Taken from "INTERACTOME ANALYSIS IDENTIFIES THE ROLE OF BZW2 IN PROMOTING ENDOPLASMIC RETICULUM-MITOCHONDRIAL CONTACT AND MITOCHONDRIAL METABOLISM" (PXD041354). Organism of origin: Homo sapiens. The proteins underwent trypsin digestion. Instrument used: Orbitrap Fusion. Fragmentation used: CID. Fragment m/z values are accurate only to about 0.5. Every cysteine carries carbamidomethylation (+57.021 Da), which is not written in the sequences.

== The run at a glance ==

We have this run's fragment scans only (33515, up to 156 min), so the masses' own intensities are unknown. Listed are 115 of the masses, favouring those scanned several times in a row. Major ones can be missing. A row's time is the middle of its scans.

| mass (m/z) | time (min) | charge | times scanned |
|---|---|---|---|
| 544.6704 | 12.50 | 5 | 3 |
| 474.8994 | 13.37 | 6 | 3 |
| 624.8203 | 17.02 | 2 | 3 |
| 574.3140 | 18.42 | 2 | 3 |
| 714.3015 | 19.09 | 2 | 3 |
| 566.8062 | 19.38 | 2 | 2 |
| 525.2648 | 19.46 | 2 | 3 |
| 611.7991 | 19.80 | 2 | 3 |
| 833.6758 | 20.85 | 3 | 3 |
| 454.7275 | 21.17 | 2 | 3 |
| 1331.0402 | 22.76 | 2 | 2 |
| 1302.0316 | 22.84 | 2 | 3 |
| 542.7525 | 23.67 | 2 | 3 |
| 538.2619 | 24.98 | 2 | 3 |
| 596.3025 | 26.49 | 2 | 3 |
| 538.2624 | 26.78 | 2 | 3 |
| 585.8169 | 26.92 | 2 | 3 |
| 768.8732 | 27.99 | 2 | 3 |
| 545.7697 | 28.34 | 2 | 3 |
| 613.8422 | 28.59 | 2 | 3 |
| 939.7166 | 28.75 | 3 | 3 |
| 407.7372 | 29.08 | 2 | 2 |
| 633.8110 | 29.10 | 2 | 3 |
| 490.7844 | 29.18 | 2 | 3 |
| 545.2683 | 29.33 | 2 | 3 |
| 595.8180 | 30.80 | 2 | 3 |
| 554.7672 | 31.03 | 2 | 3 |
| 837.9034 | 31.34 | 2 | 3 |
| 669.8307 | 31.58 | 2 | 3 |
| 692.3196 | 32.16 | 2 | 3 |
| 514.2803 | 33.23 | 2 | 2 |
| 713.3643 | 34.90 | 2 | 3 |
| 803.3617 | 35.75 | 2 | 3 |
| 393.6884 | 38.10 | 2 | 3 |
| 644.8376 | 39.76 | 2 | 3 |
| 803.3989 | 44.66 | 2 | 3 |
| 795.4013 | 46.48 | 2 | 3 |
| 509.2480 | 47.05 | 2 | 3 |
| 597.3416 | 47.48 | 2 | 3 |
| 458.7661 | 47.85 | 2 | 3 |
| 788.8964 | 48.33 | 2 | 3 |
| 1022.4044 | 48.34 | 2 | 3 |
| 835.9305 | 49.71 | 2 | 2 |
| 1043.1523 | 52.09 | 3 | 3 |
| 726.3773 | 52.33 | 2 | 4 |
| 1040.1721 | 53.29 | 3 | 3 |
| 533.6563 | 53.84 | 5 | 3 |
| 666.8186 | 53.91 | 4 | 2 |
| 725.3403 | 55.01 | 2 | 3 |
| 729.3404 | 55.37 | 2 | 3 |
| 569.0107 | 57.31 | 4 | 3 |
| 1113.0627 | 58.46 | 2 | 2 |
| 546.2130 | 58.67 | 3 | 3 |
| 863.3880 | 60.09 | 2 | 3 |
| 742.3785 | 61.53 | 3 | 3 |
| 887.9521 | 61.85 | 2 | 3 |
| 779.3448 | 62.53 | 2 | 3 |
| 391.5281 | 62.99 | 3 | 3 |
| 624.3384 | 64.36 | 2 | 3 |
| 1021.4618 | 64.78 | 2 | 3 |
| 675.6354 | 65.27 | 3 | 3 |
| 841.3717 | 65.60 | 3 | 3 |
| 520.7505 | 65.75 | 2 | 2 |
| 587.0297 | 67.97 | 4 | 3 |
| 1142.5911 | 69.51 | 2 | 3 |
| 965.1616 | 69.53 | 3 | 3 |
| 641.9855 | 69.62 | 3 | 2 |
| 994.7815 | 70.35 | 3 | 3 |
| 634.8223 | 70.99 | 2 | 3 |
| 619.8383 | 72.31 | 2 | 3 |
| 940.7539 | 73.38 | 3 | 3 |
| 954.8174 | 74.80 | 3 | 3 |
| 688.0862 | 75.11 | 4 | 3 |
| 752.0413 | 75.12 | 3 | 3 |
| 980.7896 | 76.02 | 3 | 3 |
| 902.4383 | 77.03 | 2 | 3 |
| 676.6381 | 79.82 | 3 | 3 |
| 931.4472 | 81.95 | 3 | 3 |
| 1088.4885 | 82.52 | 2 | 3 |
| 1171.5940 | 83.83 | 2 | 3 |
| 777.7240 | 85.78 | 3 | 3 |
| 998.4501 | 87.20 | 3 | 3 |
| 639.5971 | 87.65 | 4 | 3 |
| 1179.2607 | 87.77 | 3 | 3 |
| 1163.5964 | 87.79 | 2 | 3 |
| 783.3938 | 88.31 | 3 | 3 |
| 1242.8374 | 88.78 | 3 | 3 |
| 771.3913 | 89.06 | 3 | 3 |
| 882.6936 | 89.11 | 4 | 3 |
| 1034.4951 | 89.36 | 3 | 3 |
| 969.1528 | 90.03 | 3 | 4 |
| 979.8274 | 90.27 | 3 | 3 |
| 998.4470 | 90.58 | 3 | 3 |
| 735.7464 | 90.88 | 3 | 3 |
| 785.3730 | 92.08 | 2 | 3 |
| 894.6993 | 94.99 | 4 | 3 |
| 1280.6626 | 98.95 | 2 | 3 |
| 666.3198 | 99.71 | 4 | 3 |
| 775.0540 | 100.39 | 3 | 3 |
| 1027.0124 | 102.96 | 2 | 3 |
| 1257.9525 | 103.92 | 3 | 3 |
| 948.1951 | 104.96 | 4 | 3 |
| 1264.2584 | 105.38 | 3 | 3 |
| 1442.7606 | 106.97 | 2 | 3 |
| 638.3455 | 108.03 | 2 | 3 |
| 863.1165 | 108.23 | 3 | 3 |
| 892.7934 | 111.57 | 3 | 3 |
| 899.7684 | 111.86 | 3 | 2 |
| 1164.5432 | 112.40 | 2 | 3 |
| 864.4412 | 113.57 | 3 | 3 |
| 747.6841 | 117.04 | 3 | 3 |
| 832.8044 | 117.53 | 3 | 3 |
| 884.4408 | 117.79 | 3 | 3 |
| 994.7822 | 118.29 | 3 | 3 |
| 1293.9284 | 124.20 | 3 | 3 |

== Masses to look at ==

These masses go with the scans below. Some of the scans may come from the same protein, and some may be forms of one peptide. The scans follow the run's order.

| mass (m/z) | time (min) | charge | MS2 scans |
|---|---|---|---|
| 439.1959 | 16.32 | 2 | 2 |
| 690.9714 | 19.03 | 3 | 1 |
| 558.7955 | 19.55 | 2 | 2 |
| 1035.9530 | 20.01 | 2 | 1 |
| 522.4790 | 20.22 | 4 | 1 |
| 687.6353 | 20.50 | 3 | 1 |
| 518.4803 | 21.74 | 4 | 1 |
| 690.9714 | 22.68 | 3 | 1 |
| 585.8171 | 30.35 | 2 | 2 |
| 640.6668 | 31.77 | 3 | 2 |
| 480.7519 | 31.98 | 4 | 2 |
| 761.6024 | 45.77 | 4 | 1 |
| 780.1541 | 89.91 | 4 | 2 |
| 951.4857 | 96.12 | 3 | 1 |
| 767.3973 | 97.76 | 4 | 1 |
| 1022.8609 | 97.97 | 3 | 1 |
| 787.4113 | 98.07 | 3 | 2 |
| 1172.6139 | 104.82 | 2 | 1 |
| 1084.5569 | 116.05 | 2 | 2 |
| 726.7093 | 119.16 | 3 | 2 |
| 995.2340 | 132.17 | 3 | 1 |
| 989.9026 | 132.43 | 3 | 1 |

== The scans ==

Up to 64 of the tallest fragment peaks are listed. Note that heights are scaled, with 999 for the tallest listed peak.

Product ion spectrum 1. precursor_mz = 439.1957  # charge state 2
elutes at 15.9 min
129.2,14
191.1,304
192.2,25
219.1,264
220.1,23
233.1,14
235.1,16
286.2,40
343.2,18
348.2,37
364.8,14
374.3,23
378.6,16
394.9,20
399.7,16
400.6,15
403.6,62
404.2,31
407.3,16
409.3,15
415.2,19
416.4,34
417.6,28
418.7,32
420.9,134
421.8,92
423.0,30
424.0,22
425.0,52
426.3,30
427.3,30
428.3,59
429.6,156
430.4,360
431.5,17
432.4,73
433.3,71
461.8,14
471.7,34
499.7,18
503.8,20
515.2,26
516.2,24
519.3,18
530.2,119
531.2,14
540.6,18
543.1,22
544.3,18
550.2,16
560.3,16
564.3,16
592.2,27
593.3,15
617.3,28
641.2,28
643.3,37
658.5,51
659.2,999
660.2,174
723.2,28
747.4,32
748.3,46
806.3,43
Interpretation: AFEDEMK[Label:13C(6)15N(2)] (confidence 99%)
Peaks accounted for: 191.1 a2, 219.1 b2, 286.2 y2, 348.2 b3, 430.4 prec-H2O(2+), 530.2 y4, 531.2 y4+i, 592.2 b5, 641.2 y5-H2O, 659.2 y5, 660.2 y5+i, 723.2 b6, 806.3 y6

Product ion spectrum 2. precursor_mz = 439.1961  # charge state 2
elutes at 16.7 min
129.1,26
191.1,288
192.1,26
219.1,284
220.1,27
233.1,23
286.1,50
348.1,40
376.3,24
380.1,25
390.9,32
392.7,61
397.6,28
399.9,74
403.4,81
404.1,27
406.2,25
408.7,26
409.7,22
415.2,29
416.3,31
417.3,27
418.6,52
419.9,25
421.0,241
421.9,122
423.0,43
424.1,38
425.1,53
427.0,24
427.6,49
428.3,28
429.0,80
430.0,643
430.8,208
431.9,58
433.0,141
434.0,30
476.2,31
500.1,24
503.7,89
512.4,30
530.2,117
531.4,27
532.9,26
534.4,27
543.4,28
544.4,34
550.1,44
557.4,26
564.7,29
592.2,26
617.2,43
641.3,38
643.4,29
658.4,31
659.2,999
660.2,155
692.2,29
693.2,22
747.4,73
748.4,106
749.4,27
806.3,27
The same precursor as scan 1. The peaks in common include that scan's b2, b3, b5, y2, y4, y5 and y6.
Interpretation: AFEDEMK[Label:13C(6)15N(2)] (confidence 99%)
Peaks accounted for: 191.1 a2, 219.1 b2, 286.1 y2, 348.1 b3, 415.2 y3, 430.0 prec-H2O(2+), 530.2 y4, 592.2 b5, 641.3 y5-H2O, 659.2 y5, 660.2 y5+i, 806.3 y6

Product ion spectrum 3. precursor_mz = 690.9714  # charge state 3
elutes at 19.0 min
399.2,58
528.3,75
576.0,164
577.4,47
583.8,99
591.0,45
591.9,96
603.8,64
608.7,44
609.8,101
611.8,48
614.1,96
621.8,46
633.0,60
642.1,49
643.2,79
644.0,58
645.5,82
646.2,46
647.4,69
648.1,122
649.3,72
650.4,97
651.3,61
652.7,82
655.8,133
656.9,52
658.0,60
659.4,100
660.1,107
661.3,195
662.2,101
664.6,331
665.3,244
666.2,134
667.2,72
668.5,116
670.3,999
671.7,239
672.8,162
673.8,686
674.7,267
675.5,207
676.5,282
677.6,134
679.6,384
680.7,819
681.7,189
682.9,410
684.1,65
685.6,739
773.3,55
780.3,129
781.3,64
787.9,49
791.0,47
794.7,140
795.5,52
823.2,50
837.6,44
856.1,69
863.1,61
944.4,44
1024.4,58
Interpretation: MTNHCVFSANEDHETIR[Label:13C(6)15N(4)] (confidence 99%)
Peaks accounted for: 399.2 y3, 528.3 y4, 576.0 y14(3+), 664.6 y11(2+), 780.3 y6, 781.3 y6+i, 794.7 y13(2+), 863.1 y14(2+)

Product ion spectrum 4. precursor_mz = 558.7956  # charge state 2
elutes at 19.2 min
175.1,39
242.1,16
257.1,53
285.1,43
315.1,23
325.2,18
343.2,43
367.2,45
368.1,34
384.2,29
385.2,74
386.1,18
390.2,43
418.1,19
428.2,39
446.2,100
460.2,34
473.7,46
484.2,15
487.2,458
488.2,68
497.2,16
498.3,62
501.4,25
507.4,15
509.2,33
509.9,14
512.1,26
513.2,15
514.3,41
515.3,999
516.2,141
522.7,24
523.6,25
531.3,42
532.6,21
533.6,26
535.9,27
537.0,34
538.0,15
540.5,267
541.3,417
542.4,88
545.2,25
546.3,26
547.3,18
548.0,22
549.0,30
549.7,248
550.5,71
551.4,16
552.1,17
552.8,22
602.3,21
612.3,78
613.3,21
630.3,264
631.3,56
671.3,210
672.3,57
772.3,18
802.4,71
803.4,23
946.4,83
Interpretation: VAGSMLAPGGTR (confidence 99%)
Peaks accounted for: 175.1 y1, 390.2 y4, 428.2 b5-H2O, 446.2 b5, 473.7 y10(2+), 487.2 y5, 488.2 y5+i, 531.3 a6, 541.3 b6-H2O or y6-NH3, 549.7 prec-H2O(2+), 612.3 b7-H2O, 613.3 b7-H2O+i, 630.3 b7, 631.3 b7+i, 671.3 y7, 672.3 y7+i, 802.4 y8, 803.4 y8+i, 946.4 y10

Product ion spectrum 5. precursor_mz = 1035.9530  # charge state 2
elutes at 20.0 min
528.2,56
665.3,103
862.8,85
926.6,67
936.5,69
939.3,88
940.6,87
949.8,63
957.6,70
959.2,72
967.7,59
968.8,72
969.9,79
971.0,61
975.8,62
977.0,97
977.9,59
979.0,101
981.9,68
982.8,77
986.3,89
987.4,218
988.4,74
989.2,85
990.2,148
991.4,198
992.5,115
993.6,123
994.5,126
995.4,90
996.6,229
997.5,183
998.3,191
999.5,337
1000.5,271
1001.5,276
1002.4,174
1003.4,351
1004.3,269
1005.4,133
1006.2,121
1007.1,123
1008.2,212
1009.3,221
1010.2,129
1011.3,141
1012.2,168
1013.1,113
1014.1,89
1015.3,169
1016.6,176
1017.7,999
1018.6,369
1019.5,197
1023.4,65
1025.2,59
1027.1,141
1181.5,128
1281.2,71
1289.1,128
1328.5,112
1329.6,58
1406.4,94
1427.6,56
Interpretation: MTNHCVFSANEDHETIR[Label:13C(6)15N(4)] (confidence 90%)
Peaks accounted for: 528.2 y4, 665.3 y5, 1023.4 y8, 1027.1 prec-H2O(2+), 1181.5 y10, 1328.5 y11, 1329.6 y11+i, 1406.4 b12, 1427.6 y12

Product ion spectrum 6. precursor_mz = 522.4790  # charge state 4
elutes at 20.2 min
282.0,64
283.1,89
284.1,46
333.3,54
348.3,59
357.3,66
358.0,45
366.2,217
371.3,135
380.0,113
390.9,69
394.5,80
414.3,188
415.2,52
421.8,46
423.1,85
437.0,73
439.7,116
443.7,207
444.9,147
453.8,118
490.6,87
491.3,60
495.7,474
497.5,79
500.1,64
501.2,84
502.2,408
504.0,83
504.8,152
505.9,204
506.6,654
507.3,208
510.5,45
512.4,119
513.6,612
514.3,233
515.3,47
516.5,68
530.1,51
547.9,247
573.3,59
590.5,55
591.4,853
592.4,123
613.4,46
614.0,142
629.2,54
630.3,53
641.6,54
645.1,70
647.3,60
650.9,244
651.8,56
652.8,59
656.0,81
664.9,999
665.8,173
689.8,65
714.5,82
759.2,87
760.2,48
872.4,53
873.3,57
Interpretation: M[Oxidation]TNHCVFSANEDHETIR[Label:13C(6)15N(4)] (confidence 98%)
Peaks accounted for: 443.7 y11(3+), 453.8 b7(2+), 500.1 b4, 512.4 y8(2+), 547.9 y9(2+), 591.4 y10(2+), 656.0 y11-H2O(2+), 664.9 y11(2+), 714.5 y12(2+), 759.2 b6, 760.2 b6+i

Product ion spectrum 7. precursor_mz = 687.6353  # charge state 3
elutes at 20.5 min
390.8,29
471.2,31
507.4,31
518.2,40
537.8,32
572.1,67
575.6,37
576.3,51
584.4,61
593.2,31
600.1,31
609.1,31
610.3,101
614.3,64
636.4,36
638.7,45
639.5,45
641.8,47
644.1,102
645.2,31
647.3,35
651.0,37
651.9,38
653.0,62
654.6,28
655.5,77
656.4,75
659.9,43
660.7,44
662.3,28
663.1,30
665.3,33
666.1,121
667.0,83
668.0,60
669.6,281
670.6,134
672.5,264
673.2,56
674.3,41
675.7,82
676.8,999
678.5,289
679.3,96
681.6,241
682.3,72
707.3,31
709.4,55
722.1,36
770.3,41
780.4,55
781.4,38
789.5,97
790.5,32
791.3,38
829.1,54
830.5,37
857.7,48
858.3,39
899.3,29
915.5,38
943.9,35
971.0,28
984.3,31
Relative to scan 3, this peptide measures about 10.01 Da lighter. Moved by the same mass, divided by the ion's charge: scan 3's y4 to 518.2, y6 to 770.3, y13(2+) to 789.5.
Interpretation: MTNHCVFSANEDHETIR (confidence 90%)
Peaks accounted for: 518.2 y4, 610.3 y15(3+), 644.1 b5 or y16(3+), 681.6 prec-H2O(3+), 770.3 y6, 789.5 y13(2+)

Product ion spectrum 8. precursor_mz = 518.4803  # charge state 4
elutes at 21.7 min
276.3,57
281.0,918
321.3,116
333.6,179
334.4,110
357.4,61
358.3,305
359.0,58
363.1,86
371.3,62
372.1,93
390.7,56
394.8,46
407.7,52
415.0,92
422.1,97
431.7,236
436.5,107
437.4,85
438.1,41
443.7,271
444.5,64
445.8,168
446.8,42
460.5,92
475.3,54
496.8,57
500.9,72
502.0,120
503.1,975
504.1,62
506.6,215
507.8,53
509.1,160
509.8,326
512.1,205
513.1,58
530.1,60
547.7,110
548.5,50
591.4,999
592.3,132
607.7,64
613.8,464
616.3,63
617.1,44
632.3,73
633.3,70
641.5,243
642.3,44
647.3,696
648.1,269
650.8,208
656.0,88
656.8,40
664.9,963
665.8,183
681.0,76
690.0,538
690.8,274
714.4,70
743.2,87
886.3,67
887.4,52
Compared with scan 6, the neutral mass is about 15.99 Da lighter. Shared peaks include scan 6's y8(2+), y9(2+), y10(2+), y11(2+), y11(3+) and y12(2+). Shifted by that mass, divided by the ion's charge: scan 6's b6 to 743.2, b7(2+) to 445.8.
Interpretation: MTNHCVFSANEDHETIR[Label:13C(6)15N(4)] (confidence 99%)
Peaks accounted for: 372.1 b6(2+), 443.7 y11(3+), 445.8 b7(2+), 512.1 y8(2+), 547.7 y9(2+), 591.4 y10(2+), 613.8 y15(3+), 647.3 y16(3+) or y5-H2O, 664.9 y11(2+), 714.4 y12(2+), 743.2 b6

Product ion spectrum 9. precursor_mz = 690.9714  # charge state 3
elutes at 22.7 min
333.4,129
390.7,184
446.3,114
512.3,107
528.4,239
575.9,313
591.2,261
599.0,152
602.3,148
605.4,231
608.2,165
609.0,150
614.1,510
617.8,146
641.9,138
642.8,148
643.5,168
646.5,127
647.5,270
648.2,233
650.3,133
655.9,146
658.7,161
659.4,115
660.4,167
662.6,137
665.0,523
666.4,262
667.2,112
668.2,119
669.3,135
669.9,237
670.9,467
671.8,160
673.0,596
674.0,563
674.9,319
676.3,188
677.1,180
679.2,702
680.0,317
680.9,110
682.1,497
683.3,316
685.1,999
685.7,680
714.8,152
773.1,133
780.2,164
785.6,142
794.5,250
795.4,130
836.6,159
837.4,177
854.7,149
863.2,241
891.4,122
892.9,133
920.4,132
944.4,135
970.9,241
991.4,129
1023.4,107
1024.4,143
The same precursor as scan 3, but 4 min later. Recurring here: that scan's y4, y6, y11(2+), y13(2+), y14(2+) and y14(3+).
Interpretation: MTNHCVFSANEDHETIR[Label:13C(6)15N(4)] (confidence 99%)
Peaks accounted for: 512.3 y8(2+), 528.4 y4, 575.9 y14(3+), 591.2 y10(2+), 646.5 b11(2+), 665.0 y11(2+), 685.1 prec-H2O(3+), 780.2 y6, 794.5 y13(2+), 863.2 y14(2+), 891.4 y7-H2O, 1023.4 y8

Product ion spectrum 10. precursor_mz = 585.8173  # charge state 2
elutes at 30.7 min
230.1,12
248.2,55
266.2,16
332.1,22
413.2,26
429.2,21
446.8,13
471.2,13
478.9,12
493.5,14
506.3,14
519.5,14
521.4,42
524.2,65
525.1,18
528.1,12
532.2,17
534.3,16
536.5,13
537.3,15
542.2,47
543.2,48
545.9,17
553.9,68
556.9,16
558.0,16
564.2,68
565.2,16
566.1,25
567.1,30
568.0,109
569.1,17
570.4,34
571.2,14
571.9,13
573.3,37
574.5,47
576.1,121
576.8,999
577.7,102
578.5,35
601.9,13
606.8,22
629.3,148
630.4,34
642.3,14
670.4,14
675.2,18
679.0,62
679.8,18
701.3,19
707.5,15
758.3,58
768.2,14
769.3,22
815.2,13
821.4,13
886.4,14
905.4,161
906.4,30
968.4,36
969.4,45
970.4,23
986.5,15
Interpretation: EK[Label:13C(6)15N(2)]FEPTVFR[Label:13C(6)15N(4)] (confidence 99%)
Peaks accounted for: 248.2 b2-H2O, 332.1 y2, 521.4 y8(2+), 524.2 b4-H2O, 542.2 b4, 576.8 prec-H2O(2+), 629.3 y5, 630.4 y5+i, 758.3 y6, 905.4 y7, 906.4 y7+i, 968.4 b8-H2O, 969.4 b8-NH3, 970.4 b8-NH3+i

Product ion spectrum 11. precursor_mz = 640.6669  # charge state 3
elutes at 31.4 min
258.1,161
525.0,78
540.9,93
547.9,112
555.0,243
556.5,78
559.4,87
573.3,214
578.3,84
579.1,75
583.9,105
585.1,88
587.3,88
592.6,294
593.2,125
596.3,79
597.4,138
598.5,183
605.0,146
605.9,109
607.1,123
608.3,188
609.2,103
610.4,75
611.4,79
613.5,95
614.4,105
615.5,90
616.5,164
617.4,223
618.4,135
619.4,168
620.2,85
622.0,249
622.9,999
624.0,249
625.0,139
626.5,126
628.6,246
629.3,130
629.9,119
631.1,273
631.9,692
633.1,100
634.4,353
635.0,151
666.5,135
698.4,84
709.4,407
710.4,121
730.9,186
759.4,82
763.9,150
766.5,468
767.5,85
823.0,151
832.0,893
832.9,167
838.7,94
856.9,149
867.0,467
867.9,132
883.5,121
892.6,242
Interpretation: AWMAEK[Label:13C(6)15N(2)]DANSVTSSLR[Label:13C(6)15N(4)]K[Label:13C(6)15N(2)] (confidence 99%)
Peaks accounted for: 258.1 b2, 540.9 y10(2+), 598.5 y11(2+), 608.3 y5, 666.5 y12(2+), 709.4 y6, 710.4 y6+i, 730.9 y13(2+), 766.5 y14(2+), 832.0 y15(2+), 883.5 b16(2+)

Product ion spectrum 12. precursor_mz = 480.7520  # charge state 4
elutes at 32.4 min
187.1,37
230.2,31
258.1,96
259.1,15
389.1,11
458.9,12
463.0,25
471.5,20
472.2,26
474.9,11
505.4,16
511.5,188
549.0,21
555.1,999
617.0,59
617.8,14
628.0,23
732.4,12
Interpretation: AWMAEK[Label:13C(6)15N(2)]DANSVTSSLR[Label:13C(6)15N(4)]K[Label:13C(6)15N(2)] (confidence 75%); alternatively something else (confidence 25%)
Peaks accounted for: 230.2 a2, 258.1 b2, 389.1 b3, 511.5 y14(3+), 555.1 y15(3+), 617.0 y16(3+)

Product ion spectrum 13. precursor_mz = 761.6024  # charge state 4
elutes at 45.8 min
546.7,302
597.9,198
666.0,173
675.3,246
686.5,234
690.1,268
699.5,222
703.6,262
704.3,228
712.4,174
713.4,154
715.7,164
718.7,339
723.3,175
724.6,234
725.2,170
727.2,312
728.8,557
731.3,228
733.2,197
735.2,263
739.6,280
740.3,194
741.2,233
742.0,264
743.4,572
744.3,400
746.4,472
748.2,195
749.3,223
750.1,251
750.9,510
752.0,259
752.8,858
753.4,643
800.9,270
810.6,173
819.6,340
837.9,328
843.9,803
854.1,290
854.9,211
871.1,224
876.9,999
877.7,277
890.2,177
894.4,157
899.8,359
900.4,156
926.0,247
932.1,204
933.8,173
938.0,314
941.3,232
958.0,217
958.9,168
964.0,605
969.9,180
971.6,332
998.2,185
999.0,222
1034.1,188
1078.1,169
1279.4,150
Relative to scan 8, the neutral mass is about 972.49 Da heavier. Shared peaks include that scan's b6. Shifted by that mass, divided by the ion's charge: scan 8's y9(2+) to 1034.1 (y17(2+) here), y15(3+) to 938.0 (y23(3+) here).
Interpretation: MTNHCVFSANEDHETIR[Label:13C(6)15N(4)]NYAQVFNK[Label:13C(6)15N(2)] (confidence 99%)
Peaks accounted for: 546.7 y13(3+), 686.5 y11(2+), 718.7 y18(3+), 725.2 b6-H2O, 743.4 b6, 750.9 y12(2+), 819.6 y13(2+), 843.9 b21(3+), 876.9 y14(2+) or b22(3+), 890.2 b7, 899.8 y22(3+), 938.0 y23(3+), 964.0 b24(3+), 971.6 y24(3+), 999.0 y16(2+), 1034.1 y17(2+)

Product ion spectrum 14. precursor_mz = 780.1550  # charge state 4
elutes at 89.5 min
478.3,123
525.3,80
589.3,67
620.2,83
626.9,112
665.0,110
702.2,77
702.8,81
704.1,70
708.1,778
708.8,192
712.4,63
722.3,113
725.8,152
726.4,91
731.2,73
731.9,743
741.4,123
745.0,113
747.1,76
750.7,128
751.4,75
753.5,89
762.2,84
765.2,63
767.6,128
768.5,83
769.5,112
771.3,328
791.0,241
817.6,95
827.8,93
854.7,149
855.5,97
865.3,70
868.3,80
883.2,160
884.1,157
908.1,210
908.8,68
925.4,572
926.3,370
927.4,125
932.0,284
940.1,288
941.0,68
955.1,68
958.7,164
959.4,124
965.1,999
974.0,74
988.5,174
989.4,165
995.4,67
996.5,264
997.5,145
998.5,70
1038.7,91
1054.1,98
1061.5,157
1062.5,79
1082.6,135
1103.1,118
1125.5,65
Interpretation: EK[Label:13C(6)15N(2)]FEPTVFR[Label:13C(6)15N(4)]DTLVQGLNEAGDDLEAVAK[Label:13C(6)15N(2)] (confidence 99%)
Peaks accounted for: 525.3 y5, 708.1 b18(3+), 712.4 a6, 722.3 b6-H2O, 731.9 b19(3+), 741.4 b12(2+), 753.5 y7, 769.5 y15(2+), 791.0 b13(2+), 868.3 y8, 925.4 y9, 926.3 y9+i, 940.1 b16(2+), 965.1 b26(3+), 996.5 y10, 997.5 y10+i, 1061.5 b18(2+)

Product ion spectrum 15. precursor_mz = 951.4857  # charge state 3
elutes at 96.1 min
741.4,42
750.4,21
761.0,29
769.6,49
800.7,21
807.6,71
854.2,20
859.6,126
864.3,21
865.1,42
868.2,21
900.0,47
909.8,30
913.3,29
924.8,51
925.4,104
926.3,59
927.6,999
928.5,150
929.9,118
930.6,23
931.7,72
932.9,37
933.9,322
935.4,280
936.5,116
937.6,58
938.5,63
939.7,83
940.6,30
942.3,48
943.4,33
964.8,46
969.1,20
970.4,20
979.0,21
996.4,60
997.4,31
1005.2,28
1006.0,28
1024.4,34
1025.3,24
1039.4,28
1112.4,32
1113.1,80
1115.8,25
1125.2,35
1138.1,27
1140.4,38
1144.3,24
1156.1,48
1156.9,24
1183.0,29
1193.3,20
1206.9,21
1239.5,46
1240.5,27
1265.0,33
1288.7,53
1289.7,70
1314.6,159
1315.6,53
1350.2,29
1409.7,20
Interpretation: FEPTVFR[Label:13C(6)15N(4)]DTLVQGLNEAGDDLEAVAK[Label:13C(6)15N(2)] (confidence 99%)
Peaks accounted for: 859.6 y24(3+), 925.4 y9, 926.3 y9+i, 996.4 y10, 997.4 y10+i, 1239.5 y12, 1240.5 y12+i, 1314.6 b24(2+), 1409.7 y14

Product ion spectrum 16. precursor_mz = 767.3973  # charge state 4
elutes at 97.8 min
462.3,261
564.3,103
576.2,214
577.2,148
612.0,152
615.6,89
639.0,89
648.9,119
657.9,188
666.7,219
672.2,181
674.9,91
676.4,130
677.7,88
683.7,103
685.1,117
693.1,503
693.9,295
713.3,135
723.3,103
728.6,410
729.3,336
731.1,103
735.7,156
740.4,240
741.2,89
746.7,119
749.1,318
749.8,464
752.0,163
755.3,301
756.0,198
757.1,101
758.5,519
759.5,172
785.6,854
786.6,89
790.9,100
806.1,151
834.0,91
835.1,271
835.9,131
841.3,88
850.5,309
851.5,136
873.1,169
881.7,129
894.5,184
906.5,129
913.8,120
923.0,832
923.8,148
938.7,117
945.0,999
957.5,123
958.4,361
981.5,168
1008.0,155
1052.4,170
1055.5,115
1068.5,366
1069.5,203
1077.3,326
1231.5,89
Interpretation: YADTLFDILVAGSMLAPGGTR[Label:13C(6)15N(4)]IDDGDK[Label:13C(6)15N(2)]TK[Label:13C(6)15N(2)] (confidence 99%)
Peaks accounted for: 564.3 y5 or b5, 728.6 y14(2+), 749.8 b14(2+), 785.6 y15(2+), 806.1 b15(2+), 894.5 y17(2+), 923.0 y18(2+), 945.0 y27(3+), 958.4 y19(2+), 1008.0 y20(2+), 1052.4 b9, 1231.5 y11

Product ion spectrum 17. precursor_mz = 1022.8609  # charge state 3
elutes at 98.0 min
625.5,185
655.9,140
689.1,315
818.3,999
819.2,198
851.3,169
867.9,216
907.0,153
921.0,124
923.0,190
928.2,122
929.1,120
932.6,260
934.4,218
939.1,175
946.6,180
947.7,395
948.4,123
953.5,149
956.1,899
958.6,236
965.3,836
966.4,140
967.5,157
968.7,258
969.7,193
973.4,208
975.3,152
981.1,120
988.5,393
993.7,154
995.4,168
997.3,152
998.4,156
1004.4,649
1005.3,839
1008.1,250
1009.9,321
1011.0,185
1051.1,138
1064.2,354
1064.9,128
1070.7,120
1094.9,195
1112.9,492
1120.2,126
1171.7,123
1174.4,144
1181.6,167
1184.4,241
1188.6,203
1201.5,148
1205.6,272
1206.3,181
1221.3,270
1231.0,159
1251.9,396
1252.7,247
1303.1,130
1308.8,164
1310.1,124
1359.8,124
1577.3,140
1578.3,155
Same neutral mass as scan 16, in a different charge state and at about the same time. Shared peaks include scan 16's y18(2+), y19(2+) and y20(2+).
Interpretation: YADTLFDILVAGSMLAPGGTR[Label:13C(6)15N(4)]IDDGDK[Label:13C(6)15N(2)]TK[Label:13C(6)15N(2)] (confidence 60%); alternatively something else (confidence 40%)
Peaks accounted for: 851.3 y16(2+), 923.0 y18(2+), 958.6 y19(2+), 968.7 y28(3+), 988.5 b20-H2O(2+), 1008.1 y20(2+), 1064.9 y21(2+), 1251.9 y24(2+) or b24(2+), 1308.8 y25(2+)

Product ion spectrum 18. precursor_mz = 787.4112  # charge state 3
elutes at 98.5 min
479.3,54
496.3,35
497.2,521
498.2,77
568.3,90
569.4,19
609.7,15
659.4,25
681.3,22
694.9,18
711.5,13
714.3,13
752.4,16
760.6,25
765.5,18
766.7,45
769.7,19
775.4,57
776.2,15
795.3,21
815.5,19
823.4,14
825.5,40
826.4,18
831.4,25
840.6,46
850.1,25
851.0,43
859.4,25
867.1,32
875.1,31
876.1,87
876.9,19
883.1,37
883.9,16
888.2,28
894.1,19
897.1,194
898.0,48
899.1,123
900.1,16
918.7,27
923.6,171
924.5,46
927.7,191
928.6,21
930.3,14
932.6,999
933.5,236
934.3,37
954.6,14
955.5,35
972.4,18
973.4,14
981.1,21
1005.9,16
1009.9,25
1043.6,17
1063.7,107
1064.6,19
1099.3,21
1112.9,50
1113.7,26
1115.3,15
Interpretation: R[Label:13C(6)15N(4)]YADTLFDILVAGSM[Oxidation]LAPGGTR[Label:13C(6)15N(4)] (confidence 99%)
Peaks accounted for: 479.3 y5-H2O, 497.2 y5, 568.3 y6, 569.4 y6+i, 659.4 b11(2+), 681.3 y7, 840.6 b15(2+), 859.4 b7-H2O, 897.1 b16(2+), 932.6 b17(2+), 955.5 y10-NH3

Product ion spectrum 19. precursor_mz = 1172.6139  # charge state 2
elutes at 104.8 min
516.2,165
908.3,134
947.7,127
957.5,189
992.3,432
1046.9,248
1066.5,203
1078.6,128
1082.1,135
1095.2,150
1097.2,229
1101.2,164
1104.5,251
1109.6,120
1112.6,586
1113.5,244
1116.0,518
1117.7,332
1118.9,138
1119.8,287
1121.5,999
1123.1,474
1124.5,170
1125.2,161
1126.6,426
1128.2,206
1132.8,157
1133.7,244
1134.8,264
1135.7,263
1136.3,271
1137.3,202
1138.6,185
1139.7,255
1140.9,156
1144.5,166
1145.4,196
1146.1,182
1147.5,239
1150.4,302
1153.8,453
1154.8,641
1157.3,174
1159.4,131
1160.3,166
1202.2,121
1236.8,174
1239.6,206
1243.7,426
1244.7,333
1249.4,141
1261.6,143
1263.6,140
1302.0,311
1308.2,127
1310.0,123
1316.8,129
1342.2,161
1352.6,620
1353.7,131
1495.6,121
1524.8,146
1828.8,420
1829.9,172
Interpretation: R[Label:13C(6)15N(4)]YADTLFDILVAGSMLAPGGTR[Label:13C(6)15N(4)] (confidence 55%); alternatively something else (confidence 45%)
Peaks accounted for: 516.2 b4, 992.3 b8, 1126.6 y12, 1239.6 y13, 1352.6 y14, 1353.7 y14+i, 1828.8 y18

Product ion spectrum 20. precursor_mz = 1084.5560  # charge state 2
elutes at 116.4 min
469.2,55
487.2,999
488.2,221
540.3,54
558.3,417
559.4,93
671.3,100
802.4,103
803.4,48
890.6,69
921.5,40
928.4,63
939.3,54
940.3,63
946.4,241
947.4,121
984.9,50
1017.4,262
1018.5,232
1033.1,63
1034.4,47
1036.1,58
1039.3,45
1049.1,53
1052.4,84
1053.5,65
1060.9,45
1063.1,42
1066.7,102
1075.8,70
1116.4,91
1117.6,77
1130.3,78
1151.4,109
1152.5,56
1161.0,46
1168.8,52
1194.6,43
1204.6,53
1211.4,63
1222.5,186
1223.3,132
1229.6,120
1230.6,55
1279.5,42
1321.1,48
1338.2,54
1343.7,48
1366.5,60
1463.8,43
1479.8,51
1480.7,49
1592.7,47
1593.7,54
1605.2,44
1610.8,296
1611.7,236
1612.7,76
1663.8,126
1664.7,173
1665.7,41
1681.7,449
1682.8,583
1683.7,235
Against scan 4, this peptide measures about 1051.52 Da heavier. Recurring here: scan 4's y5, y7, y8 and y10. Shifted by that mass: scan 4's b7 to 1681.7 (b16 here).
Interpretation: YADTLFDILVAGSMLAPGGTR (confidence 99%)
Peaks accounted for: 469.2 y5-H2O, 487.2 y5, 488.2 y5+i, 558.3 y6, 559.4 y6+i, 671.3 y7, 802.4 y8, 803.4 y8+i, 921.5 b8-H2O, 928.4 y10-H2O, 939.3 b8, 946.4 y10, 947.4 y10+i, 1017.4 y11, 1034.4 b9-H2O, 1052.4 b9, 1053.5 b9+i, 1116.4 y12, 1117.6 y12+i, 1151.4 b10, 1152.5 b10+i, 1194.6 a11, 1204.6 b11-H2O, 1222.5 b11, 1223.3 b11+i, 1229.6 y13, 1230.6 y13+i, 1279.5 b12, 1366.5 b13, 1592.7 b15-H2O, 1593.7 b15-NH3, 1610.8 b15, 1611.7 b15+i, 1663.8 b16-H2O, 1664.7 b16-NH3, 1665.7 b16-NH3+i, 1681.7 b16, 1682.8 b16+i

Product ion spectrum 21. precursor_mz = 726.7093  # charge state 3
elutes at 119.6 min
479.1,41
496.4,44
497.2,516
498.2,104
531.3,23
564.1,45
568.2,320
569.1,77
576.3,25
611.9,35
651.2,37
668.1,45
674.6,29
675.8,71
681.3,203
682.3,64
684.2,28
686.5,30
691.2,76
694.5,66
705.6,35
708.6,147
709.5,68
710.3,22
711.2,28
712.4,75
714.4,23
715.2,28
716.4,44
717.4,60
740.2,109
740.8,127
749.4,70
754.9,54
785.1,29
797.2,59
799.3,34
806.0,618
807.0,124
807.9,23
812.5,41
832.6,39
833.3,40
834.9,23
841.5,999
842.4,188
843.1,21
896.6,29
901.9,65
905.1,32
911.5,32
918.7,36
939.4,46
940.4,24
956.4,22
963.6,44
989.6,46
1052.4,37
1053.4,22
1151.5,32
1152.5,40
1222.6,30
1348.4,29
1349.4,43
Compared with scan 20, this peptide measures about 10.01 Da heavier. Shared peaks include scan 20's b8, b9, b10 and b11. Moved by the same mass: that scan's y5 to 497.2, y6 to 568.2, y7 to 681.3, y8 to 812.5, y10 to 956.4.
Interpretation: YADTLFDILVAGSMLAPGGTR[Label:13C(6)15N(4)] (confidence 99%)
Peaks accounted for: 497.2 y5, 498.2 y5+i, 568.2 y6, 569.1 y6+i, 681.3 y7, 682.3 y7+i, 711.2 b6, 740.2 b14-H2O(2+), 806.0 b15(2+), 812.5 y8, 841.5 b16(2+), 939.4 b8, 940.4 b8+i, 956.4 y10, 1052.4 b9, 1053.4 b9+i, 1151.5 b10, 1222.6 b11

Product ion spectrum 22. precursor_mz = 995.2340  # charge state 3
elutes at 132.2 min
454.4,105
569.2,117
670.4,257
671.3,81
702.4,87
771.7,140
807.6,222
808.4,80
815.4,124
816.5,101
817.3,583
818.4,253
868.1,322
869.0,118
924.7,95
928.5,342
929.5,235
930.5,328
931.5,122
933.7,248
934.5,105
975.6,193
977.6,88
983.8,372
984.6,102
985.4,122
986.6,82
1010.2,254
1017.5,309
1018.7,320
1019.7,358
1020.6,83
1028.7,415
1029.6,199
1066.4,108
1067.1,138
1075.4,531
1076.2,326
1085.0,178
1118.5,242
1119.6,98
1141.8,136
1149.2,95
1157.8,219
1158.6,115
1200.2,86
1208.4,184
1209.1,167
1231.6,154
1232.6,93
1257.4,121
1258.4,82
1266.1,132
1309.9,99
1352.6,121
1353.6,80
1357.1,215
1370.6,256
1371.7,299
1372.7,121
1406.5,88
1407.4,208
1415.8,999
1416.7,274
Interpretation: LAM[Oxidation]LSGILLGNGTLPATILTSLFTDSLVK[Label:13C(6)15N(2)] (confidence 99%)
Peaks accounted for: 454.4 y4, 569.2 y5, 670.4 y6, 671.3 y6+i, 702.4 b7, 807.6 y15(2+), 815.4 b8, 817.3 y7, 818.4 y7+i, 868.1 b18-H2O(2+), 928.5 b9, 929.5 b9+i, 930.5 y8, 931.5 y8+i, 933.7 b19(2+), 983.8 b20(2+), 985.4 b10, 986.6 b10+i, 1017.5 y9, 1018.7 b21-H2O(2+), 1028.7 y20(2+), 1085.0 y21(2+), 1118.5 y10, 1119.6 y10+i, 1141.8 y22(2+), 1157.8 b23(2+), 1208.4 b24(2+), 1231.6 y11, 1232.6 y11+i, 1266.1 b25(2+), 1352.6 b14-H2O, 1353.6 b14-H2O+i, 1370.6 b14, 1415.8 b28(2+)

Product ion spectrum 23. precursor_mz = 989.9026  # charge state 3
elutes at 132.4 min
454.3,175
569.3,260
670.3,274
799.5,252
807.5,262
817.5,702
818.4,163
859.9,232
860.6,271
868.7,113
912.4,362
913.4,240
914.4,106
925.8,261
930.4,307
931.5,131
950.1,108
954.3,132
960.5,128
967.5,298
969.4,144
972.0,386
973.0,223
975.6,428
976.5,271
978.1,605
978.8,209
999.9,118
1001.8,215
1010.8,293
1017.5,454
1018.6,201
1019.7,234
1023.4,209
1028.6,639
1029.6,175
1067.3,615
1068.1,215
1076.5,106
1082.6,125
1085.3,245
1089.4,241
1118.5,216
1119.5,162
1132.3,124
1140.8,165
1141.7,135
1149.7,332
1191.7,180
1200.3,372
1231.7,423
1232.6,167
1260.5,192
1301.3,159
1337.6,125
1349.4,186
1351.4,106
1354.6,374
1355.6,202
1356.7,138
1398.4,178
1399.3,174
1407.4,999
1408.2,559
Against scan 22, the neutral mass is about 15.99 Da lighter. Shared peaks include that scan's y7, y8, y9, y10, y11, y15(2+), y20(2+) and y21(2+). Shifted by that mass, divided by the ion's charge: that scan's b8 to 799.5, b9 to 912.4, b10 to 969.4, b14 to 1354.6, b23(2+) to 1149.7.
Interpretation: LAMLSGILLGNGTLPATILTSLFTDSLVK[Label:13C(6)15N(2)] (confidence 99%)
Peaks accounted for: 454.3 y4, 569.3 y5, 670.3 y6, 799.5 b8, 807.5 y15(2+), 817.5 y7, 818.4 y7+i, 859.9 b18-H2O(2+), 912.4 b9, 930.4 y8, 931.5 y8+i, 969.4 b10, 999.9 y19(2+), 1017.5 y9, 1018.6 y9+i, 1019.7 b21(2+) or y20-H2O(2+), 1028.6 y20(2+), 1067.3 b22-H2O(2+), 1085.3 y21(2+), 1118.5 y10, 1119.5 y10+i, 1149.7 b23(2+), 1200.3 b24(2+), 1231.7 y11, 1232.6 y11+i, 1301.3 b26(2+), 1354.6 b14, 1355.6 b14+i, 1398.4 b28-H2O(2+), 1407.4 b28(2+)

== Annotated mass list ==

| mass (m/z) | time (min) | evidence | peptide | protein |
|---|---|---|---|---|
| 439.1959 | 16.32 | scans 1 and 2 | AFEDEMK[Label:13C(6)15N(2)] | BZW2 |
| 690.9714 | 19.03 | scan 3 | MTNHCVFSANEDHETIR[Label:13C(6)15N(4)] | BZW2 |
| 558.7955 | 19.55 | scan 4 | VAGSMLAPGGTR | BZW2 |
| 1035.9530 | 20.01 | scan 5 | MTNHCVFSANEDHETIR[Label:13C(6)15N(4)] | BZW2 |
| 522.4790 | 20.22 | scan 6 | M[Oxidation]TNHCVFSANEDHETIR[Label:13C(6)15N(4)] | BZW2 |
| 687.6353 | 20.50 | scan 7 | MTNHCVFSANEDHETIR | BZW2 |
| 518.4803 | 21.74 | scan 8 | MTNHCVFSANEDHETIR[Label:13C(6)15N(4)] | BZW2 |
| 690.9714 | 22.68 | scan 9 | MTNHCVFSANEDHETIR[Label:13C(6)15N(4)] | BZW2 |
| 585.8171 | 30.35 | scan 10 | EK[Label:13C(6)15N(2)]FEPTVFR[Label:13C(6)15N(4)] | BZW2 |
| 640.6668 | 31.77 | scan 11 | AWMAEK[Label:13C(6)15N(2)]DANSVTSSLR[Label:13C(6)15N(4)]K[Label:13C(6)15N(2)] | BZW2 |
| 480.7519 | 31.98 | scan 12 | AWMAEK[Label:13C(6)15N(2)]DANSVTSSLR[Label:13C(6)15N(4)]K[Label:13C(6)15N(2)] (uncertain) | BZW2, if the peptide is right |
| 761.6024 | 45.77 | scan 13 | MTNHCVFSANEDHETIR[Label:13C(6)15N(4)]NYAQVFNK[Label:13C(6)15N(2)] | BZW2 |
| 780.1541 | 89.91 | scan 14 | EK[Label:13C(6)15N(2)]FEPTVFR[Label:13C(6)15N(4)]DTLVQGLNEAGDDLEAVAK[Label:13C(6)15N(2)] | BZW2 |
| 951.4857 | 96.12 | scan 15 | FEPTVFR[Label:13C(6)15N(4)]DTLVQGLNEAGDDLEAVAK[Label:13C(6)15N(2)] | BZW2 |
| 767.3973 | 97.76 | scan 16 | YADTLFDILVAGSMLAPGGTR[Label:13C(6)15N(4)]IDDGDK[Label:13C(6)15N(2)]TK[Label:13C(6)15N(2)] | BZW2 |
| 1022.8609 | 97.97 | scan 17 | YADTLFDILVAGSMLAPGGTR[Label:13C(6)15N(4)]IDDGDK[Label:13C(6)15N(2)]TK[Label:13C(6)15N(2)] (uncertain) | BZW2, if the peptide is right |
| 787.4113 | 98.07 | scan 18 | R[Label:13C(6)15N(4)]YADTLFDILVAGSM[Oxidation]LAPGGTR[Label:13C(6)15N(4)] | BZW2 |
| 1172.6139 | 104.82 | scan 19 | R[Label:13C(6)15N(4)]YADTLFDILVAGSMLAPGGTR[Label:13C(6)15N(4)] (uncertain) | BZW2, if the peptide is right |
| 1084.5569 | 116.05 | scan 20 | YADTLFDILVAGSMLAPGGTR | BZW2 |
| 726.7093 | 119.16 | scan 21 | YADTLFDILVAGSMLAPGGTR[Label:13C(6)15N(4)] | BZW2 |
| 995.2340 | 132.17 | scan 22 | LAM[Oxidation]LSGILLGNGTLPATILTSLFTDSLVK[Label:13C(6)15N(2)] | BZW2 |
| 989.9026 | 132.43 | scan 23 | LAMLSGILLGNGTLPATILTSLFTDSLVK[Label:13C(6)15N(2)] | BZW2 |

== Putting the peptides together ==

- Scans 1, 2, 3, 4, 5, 6, 7, 8, 9, 10, 11, 13, 14, 15, 16, 18, 20, 21, 22 and 23: 12 peptides of eIF5-mimic protein 1 (BZW2, Q9Y6E2). These scans cover residues 23-50, 63-117, 128-134, 151-179 and 193-209 of its 419 residues. Scans 12, 17 and 19 may belong here too.